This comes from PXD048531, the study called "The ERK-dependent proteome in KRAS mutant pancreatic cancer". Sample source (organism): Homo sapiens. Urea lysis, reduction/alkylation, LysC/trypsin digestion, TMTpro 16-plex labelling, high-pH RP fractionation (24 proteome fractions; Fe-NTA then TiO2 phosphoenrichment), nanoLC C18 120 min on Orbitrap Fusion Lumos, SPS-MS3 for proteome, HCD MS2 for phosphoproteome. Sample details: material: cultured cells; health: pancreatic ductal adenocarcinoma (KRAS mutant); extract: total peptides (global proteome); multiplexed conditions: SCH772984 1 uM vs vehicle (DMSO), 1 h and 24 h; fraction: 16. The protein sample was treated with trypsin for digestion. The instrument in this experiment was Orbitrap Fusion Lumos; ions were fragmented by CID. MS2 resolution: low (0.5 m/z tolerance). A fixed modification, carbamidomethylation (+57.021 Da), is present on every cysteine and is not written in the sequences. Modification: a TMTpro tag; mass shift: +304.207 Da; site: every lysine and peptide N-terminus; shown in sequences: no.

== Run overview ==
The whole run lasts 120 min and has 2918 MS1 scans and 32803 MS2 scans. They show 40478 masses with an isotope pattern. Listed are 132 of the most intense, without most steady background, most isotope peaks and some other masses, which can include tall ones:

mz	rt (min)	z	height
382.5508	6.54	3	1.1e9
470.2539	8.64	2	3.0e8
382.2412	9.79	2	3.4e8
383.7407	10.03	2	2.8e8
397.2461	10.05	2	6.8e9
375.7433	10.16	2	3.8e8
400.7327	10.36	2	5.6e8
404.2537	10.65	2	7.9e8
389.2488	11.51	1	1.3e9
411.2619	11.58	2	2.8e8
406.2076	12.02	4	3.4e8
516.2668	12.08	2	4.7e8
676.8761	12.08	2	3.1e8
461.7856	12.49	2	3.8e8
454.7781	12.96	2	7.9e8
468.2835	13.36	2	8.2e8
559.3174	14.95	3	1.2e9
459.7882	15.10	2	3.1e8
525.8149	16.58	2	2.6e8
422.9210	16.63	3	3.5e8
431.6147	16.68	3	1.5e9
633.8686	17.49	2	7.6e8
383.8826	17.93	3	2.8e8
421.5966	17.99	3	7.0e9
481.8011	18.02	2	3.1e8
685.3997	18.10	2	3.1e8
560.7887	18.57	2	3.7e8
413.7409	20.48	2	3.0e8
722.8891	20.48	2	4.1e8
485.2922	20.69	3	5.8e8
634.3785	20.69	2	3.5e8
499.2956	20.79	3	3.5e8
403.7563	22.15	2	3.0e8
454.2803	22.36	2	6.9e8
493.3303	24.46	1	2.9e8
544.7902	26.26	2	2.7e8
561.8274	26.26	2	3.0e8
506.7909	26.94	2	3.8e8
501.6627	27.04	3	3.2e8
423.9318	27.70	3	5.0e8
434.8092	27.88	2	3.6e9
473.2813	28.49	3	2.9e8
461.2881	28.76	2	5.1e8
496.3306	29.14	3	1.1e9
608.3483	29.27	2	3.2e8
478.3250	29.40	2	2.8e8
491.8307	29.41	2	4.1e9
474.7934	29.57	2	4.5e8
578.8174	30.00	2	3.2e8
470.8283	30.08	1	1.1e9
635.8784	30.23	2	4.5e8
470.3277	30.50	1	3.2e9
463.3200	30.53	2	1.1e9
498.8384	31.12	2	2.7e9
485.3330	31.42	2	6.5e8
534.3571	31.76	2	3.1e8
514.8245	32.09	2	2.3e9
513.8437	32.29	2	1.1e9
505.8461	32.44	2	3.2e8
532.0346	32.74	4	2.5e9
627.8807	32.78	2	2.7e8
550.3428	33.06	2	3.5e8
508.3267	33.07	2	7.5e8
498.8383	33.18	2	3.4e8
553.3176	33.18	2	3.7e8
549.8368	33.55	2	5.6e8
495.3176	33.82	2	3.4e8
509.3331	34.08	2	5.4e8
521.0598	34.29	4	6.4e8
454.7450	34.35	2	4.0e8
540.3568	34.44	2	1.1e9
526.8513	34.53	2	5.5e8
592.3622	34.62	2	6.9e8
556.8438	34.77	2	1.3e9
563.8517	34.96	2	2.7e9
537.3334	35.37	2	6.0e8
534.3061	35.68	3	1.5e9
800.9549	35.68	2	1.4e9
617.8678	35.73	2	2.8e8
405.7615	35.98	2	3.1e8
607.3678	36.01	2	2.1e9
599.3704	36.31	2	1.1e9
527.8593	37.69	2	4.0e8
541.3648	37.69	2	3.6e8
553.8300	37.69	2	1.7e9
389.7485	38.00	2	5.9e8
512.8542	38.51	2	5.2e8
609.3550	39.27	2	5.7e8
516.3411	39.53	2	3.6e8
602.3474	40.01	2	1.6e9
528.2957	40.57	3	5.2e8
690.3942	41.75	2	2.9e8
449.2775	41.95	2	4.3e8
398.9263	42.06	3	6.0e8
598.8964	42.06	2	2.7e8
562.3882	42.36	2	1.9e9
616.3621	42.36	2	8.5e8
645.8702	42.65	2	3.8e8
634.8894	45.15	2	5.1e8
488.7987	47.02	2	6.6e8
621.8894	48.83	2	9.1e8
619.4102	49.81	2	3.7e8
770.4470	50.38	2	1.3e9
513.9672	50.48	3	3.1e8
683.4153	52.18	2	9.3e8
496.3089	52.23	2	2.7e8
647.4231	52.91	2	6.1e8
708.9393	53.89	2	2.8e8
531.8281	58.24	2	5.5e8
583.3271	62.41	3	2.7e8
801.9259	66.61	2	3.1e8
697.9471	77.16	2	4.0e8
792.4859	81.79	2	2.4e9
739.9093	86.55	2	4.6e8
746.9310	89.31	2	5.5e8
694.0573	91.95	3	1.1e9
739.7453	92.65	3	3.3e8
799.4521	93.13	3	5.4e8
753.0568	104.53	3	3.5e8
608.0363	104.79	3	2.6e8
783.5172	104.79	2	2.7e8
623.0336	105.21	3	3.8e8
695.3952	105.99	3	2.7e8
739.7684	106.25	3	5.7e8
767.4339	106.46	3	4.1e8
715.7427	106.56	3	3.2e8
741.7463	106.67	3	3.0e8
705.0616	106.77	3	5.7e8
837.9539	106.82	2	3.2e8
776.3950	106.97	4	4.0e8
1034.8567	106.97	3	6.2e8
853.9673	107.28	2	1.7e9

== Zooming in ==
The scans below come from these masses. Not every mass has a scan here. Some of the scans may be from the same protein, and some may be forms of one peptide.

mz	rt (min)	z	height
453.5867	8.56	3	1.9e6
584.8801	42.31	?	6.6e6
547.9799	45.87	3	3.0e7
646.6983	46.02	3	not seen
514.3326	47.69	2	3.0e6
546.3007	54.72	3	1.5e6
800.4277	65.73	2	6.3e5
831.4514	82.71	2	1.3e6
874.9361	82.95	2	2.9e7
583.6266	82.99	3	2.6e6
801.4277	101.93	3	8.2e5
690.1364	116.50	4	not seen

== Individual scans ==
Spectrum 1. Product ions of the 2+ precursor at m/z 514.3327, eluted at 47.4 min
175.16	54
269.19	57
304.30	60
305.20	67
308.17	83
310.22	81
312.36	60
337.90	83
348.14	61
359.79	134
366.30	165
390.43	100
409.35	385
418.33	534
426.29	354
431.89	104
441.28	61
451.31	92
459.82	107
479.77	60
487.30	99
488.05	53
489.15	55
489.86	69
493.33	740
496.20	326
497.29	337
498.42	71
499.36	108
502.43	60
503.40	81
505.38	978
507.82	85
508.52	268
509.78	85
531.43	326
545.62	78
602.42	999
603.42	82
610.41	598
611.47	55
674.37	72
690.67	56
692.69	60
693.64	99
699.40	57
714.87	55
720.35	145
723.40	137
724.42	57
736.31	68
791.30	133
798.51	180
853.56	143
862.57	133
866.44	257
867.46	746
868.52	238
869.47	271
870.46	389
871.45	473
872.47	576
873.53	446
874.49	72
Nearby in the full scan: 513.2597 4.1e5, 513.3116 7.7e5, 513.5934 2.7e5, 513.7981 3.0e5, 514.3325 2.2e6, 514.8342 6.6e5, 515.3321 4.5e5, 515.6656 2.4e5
Possible sequences: {"LLAPPGR": "90%"}
Assigned peaks: y1 at 175.16; y4 at 426.29; y5 at 497.29; y6 at 610.41; b1 at 418.33; b2 at 531.43; b3 at 602.42; b4 at 699.40; b6 at 853.56; a1 at 390.43; a2 at 503.40; precursor-H2O²⁺ at 505.38; y5 isotope at 498.42; b3 isotope at 603.42; y6 isotope at 611.47

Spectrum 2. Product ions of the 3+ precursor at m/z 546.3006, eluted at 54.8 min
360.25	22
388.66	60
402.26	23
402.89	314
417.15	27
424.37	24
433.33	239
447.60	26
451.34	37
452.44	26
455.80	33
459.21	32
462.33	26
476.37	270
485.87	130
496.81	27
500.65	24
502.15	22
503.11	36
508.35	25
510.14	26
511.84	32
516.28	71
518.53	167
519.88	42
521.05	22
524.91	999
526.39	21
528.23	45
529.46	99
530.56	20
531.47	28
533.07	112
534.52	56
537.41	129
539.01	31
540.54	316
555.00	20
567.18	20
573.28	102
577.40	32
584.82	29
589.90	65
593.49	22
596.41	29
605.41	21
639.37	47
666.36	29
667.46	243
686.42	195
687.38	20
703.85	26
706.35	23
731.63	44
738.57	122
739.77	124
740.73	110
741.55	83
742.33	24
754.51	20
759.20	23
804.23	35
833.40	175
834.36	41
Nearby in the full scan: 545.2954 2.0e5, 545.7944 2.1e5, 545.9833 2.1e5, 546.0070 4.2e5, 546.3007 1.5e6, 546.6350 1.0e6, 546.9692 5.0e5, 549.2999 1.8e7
Possible sequences: {"AGYAHFLNVQGR": "99%"}
Assigned peaks: y3 at 360.25; y4 at 459.21; y5 at 573.28; y6 at 686.42; y7 at 833.40; y8²⁺ at 485.87; b2 at 433.33; b3 at 596.41; b4 at 667.46; b5²⁺ at 402.89; b6²⁺ at 476.37; b7²⁺ at 533.07; precursor-H2O³⁺ at 540.54; y6 isotope at 687.38; y7 isotope at 834.36

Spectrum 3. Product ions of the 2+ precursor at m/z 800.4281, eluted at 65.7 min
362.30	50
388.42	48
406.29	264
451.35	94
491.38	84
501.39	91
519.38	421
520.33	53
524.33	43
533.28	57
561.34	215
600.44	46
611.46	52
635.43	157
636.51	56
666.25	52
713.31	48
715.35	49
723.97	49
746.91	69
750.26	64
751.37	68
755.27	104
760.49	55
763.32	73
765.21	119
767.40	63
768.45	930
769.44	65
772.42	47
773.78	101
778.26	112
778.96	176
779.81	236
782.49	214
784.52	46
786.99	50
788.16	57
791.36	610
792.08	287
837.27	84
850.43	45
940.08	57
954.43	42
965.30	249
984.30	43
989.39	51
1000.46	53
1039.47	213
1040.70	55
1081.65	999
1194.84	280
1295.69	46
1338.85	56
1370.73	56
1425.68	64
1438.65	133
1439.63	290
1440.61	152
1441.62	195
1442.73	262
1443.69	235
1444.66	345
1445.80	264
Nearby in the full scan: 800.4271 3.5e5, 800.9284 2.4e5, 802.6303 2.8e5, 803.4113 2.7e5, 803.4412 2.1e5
Possible sequences: {"TLPFSNTCISR": "99%"}
Assigned peaks: y7 at 837.27; y9 at 1081.65; y10 at 1194.84; b1 at 406.29; b2 at 519.38; b5 at 850.43; b9 at 1338.85; b10 at 1425.68; b2-H2O at 501.39; a2 at 491.38; precursor-H2O²⁺ at 791.36; b2 isotope at 520.33

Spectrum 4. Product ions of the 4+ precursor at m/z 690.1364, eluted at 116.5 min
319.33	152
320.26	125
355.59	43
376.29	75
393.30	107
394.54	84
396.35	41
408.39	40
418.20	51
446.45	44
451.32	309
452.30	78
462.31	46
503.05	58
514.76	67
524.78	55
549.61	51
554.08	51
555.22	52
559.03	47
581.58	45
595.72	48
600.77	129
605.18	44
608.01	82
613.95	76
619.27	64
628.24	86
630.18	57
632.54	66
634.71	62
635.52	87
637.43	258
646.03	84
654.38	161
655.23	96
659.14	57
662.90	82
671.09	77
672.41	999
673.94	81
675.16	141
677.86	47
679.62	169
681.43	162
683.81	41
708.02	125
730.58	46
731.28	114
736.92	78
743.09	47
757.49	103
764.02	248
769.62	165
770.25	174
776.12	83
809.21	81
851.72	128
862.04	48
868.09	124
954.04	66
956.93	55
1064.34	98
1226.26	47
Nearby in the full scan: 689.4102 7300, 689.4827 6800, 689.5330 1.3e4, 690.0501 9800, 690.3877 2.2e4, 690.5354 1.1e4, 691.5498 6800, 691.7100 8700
Possible sequences: unknown

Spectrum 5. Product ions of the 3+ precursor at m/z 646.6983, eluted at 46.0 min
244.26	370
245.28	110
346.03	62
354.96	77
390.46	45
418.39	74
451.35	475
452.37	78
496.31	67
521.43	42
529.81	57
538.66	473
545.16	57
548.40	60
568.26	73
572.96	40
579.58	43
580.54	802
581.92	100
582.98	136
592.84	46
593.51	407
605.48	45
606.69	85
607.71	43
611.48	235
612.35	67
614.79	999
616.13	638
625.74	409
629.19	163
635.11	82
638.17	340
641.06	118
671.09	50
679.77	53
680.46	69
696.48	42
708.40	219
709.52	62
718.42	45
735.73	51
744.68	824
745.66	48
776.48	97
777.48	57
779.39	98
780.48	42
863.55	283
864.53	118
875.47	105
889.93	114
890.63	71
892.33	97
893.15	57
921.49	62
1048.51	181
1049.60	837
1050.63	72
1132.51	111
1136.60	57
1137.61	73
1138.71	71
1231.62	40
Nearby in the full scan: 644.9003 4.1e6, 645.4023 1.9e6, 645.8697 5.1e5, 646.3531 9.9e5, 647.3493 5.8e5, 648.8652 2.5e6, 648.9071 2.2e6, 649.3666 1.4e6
Possible sequences: {"EATGLSPQAAQEK": "99%"}
Assigned peaks: y1 at 451.35; y3 at 708.40; y3²⁺ at 354.96; y4 at 779.39; y4²⁺ at 390.46; y7²⁺ at 538.66; y8²⁺ at 581.92; y9²⁺ at 638.17; b5 at 776.48; b6 at 863.55; b10²⁺ at 616.13; b12²⁺ at 744.68; b9²⁺ or y2 at 580.54; precursor-H2O³⁺ at 641.06; y1 isotope at 452.37; y3 isotope at 709.52; b5 isotope at 777.48; y4 isotope at 780.48; b6 isotope at 864.53

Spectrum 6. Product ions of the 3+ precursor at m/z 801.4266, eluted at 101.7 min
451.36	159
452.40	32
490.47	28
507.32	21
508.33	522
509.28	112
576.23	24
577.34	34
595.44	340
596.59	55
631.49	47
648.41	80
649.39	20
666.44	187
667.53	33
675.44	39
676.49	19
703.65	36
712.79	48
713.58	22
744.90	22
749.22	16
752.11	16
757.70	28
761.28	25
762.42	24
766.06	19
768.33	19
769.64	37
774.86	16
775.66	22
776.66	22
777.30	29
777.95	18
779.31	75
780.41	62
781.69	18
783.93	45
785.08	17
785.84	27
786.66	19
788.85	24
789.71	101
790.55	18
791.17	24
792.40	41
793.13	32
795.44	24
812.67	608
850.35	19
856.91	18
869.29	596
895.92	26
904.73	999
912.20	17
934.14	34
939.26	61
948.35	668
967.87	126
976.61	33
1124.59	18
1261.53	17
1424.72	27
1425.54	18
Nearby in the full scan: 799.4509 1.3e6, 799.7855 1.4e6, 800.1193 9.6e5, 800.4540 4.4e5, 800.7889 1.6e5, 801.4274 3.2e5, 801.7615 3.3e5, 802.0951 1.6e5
Possible sequences: {"GDVVN[+0.9840]QDDLYQALASGK": "80%", "GDVVNQ[+0.9840]DDLYQALASGK": "15%"}
Same sequence; the site is what is uncertain.
Assigned peaks (top candidate): y1 at 451.36; y2 at 508.33; y3 at 595.44; y4 at 666.44; b3 at 576.23; b4 at 675.44; b9²⁺ at 631.49; b10 at 1424.72; b10²⁺ at 712.79; b12²⁺ at 812.67; b13²⁺ at 869.29; b14²⁺ at 904.73; b15²⁺ at 948.35; b16²⁺ at 976.61; y3-H2O at 577.34; y4-H2O at 648.41; b16-H2O²⁺ or b16-NH3²⁺ at 967.87; y1 isotope at 452.40; y2 isotope at 509.28; y3 isotope at 596.59; y4-H2O isotope at 649.39; y4 isotope at 667.53; b4 isotope at 676.49; b10 isotope at 1425.54

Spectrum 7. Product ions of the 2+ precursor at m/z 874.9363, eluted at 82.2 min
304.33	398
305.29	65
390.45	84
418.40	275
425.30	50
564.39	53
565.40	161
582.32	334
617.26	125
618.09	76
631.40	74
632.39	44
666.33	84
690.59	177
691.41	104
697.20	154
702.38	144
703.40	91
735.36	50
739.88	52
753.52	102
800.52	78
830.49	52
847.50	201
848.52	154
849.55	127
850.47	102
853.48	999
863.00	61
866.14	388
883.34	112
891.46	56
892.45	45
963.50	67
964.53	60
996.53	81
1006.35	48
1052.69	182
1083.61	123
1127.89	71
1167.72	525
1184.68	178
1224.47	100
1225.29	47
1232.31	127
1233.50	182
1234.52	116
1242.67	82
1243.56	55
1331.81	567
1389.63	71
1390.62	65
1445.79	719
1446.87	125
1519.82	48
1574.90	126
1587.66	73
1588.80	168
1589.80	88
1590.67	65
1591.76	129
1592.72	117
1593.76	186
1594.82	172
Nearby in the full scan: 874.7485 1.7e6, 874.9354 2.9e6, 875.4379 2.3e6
Possible sequences: {"IFTSIGEDYDER": "99%"}
Assigned peaks: y2 at 304.33; y4 at 582.32; y5 at 697.20; y7 at 883.34; y8 at 996.53; y9 at 1083.61; y10 at 1184.68; y11 at 1331.81; b1 at 418.40; b2 at 565.40; b4 at 753.52; b7 at 1052.69; b8 at 1167.72; b10 at 1445.79; b11 at 1574.90; y4-H2O at 564.39; b4-H2O at 735.36; a1 at 390.45; b3 or y11²⁺ at 666.33; precursor-H2O²⁺ at 866.14; b10 isotope at 1446.87

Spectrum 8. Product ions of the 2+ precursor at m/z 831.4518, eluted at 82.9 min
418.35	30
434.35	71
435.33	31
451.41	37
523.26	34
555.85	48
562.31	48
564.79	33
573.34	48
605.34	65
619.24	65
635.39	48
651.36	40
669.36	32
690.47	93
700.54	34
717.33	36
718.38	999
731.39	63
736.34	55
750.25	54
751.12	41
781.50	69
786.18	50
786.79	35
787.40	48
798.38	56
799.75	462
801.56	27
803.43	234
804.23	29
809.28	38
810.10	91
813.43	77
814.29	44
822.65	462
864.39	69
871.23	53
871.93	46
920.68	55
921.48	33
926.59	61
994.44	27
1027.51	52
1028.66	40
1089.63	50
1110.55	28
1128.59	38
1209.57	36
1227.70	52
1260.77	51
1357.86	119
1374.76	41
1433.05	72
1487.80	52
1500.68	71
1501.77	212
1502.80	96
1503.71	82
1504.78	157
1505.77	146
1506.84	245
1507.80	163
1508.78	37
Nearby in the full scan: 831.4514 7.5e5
Possible sequences: {"PGNYQYTVFLR": "99%"}
Assigned peaks: y5 at 635.39; y6 at 798.38; y7 at 926.59; y8 at 1089.63; b3 at 573.34; b4 at 736.34; b5 at 864.39; b6 at 1027.51; b7 at 1128.59; b8 at 1227.70; b9 at 1374.76; b10 at 1487.80; b4-H2O at 718.38; b7-H2O at 1110.55; b8-H2O at 1209.57; precursor-H2O²⁺ at 822.65; b6 isotope at 1028.66

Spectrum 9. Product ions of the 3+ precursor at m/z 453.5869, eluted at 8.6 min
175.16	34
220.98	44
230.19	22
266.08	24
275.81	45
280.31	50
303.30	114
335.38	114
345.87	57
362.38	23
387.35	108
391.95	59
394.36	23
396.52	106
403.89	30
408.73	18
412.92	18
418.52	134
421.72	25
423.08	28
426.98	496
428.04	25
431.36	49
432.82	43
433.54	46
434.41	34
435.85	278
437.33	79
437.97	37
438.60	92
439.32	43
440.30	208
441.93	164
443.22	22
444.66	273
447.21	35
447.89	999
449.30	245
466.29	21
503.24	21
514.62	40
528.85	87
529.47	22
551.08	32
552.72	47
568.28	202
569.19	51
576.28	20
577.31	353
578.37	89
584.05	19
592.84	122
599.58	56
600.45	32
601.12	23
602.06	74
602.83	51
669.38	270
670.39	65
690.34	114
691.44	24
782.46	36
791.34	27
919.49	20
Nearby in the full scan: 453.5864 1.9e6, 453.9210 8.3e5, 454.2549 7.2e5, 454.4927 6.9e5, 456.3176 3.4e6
Possible sequences: {"GSQLTQHQR": "99%"}
Assigned peaks: y1 at 175.16; y2 at 303.30; y3 at 440.30; y4 at 568.28; y5 at 669.38; y5²⁺ at 335.38; y6 at 782.46; b1 at 362.38; b2 at 449.30; b3 at 577.31; b4 at 690.34; b4²⁺ at 345.87; b5²⁺ at 396.52; b6 at 919.49; b7²⁺ at 528.85; b8²⁺ at 592.84; b2-H2O at 431.36; b5-H2O²⁺ at 387.35; precursor-H2O³⁺ at 447.89; y4 isotope at 569.19; b3 isotope at 578.37; y5 isotope at 670.39; b4 isotope at 691.44

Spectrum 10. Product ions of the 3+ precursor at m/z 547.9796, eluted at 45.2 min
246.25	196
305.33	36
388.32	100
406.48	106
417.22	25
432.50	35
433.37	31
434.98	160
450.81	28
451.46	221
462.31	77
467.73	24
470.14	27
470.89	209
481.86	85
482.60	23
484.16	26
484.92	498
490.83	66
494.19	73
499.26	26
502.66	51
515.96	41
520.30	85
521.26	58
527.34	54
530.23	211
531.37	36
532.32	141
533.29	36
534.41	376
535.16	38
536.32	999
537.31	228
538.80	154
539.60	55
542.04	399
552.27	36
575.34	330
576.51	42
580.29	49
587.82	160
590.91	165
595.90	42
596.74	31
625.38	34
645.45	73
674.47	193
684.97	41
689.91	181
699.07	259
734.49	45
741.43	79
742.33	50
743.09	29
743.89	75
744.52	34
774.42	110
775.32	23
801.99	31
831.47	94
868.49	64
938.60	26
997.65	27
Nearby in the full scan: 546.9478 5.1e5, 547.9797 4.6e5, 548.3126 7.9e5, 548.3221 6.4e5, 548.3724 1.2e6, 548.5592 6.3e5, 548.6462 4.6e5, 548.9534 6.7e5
Possible sequences: {"QVLEGHVLSEAR": "99%"}
Assigned peaks: y2 at 246.25; y4 at 462.31; y5 at 575.34; y6 at 674.47; y7²⁺ at 406.48; y8 at 868.49; y8²⁺ at 434.98; y9 at 997.65; y9²⁺ at 499.26; b2 at 532.32; b3 at 645.45; b4 at 774.42; b5 at 831.47; b6²⁺ at 484.92; b7²⁺ at 534.41; b8²⁺ at 590.91; b10²⁺ at 699.07; b11²⁺ at 734.49; b10-H2O²⁺ at 689.91; precursor-H2O³⁺ at 542.04; b2 isotope at 533.29; y5 isotope at 576.51; b4 isotope at 775.32

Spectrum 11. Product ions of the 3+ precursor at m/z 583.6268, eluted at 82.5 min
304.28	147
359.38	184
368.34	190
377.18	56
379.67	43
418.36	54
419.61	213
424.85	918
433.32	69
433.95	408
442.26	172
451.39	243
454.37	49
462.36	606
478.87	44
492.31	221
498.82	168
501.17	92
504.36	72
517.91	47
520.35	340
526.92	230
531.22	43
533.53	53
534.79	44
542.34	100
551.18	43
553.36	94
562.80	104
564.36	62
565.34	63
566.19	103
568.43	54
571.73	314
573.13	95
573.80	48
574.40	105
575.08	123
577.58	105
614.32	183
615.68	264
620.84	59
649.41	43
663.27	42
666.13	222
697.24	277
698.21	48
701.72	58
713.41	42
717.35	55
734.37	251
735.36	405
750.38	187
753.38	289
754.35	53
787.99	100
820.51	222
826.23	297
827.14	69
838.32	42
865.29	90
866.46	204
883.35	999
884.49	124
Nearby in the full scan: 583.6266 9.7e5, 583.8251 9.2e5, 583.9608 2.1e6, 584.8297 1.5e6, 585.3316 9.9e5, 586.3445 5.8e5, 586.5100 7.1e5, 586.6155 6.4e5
Same neutral mass as scan 7, at another charge and at about the same time. The peaks in common include that scan's b1, b2, b4, y5 and y7.
Possible sequences: {"IFTSIGEDYDER": "99%"}
Assigned peaks: y5 at 697.24; y6 at 826.23; y7 at 883.35; y7²⁺ at 442.26; y8²⁺ at 498.82; y9²⁺ at 542.34; b1 at 418.36; b2 at 565.34; b4 at 753.38; b5 at 866.46; b6²⁺ at 462.36; b7²⁺ at 526.92; b11²⁺ at 787.99; y7-H2O at 865.29; b4-H2O at 735.36; b9²⁺ or y11²⁺ at 666.13; precursor-H2O³⁺ at 577.58; y5 isotope at 698.21; b4 isotope at 754.35; y6 isotope at 827.14; y7 isotope at 884.49

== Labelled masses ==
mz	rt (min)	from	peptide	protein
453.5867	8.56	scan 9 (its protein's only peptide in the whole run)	GSQLTQHQR	ZNF404 (or a close relative) (rests on one peptide)
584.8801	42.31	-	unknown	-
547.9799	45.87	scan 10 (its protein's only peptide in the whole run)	QVLEGHVLSEAR	CYP1B1 (rests on one peptide)
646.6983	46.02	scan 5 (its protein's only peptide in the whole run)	EATGLSPQAAQEK	ZKSCAN1 (rests on one peptide)
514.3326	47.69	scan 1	LLAPPGR	LPCAT1 (or a close relative)
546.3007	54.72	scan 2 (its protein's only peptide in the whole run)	AGYAHFLNVQGR	IBA57 (rests on one peptide)
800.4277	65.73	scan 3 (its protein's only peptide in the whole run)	TLPFSNTCISR	RBBP8 (rests on one peptide)
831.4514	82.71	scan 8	PGNYQYTVFLR	SEC63
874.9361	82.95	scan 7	IFTSIGEDYDER	PHB1
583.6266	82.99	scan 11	IFTSIGEDYDER	PHB1
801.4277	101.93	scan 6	GDVVN[+0.9840]QDDLYQALASGK (site uncertain)	GRHPR
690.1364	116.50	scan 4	unknown	-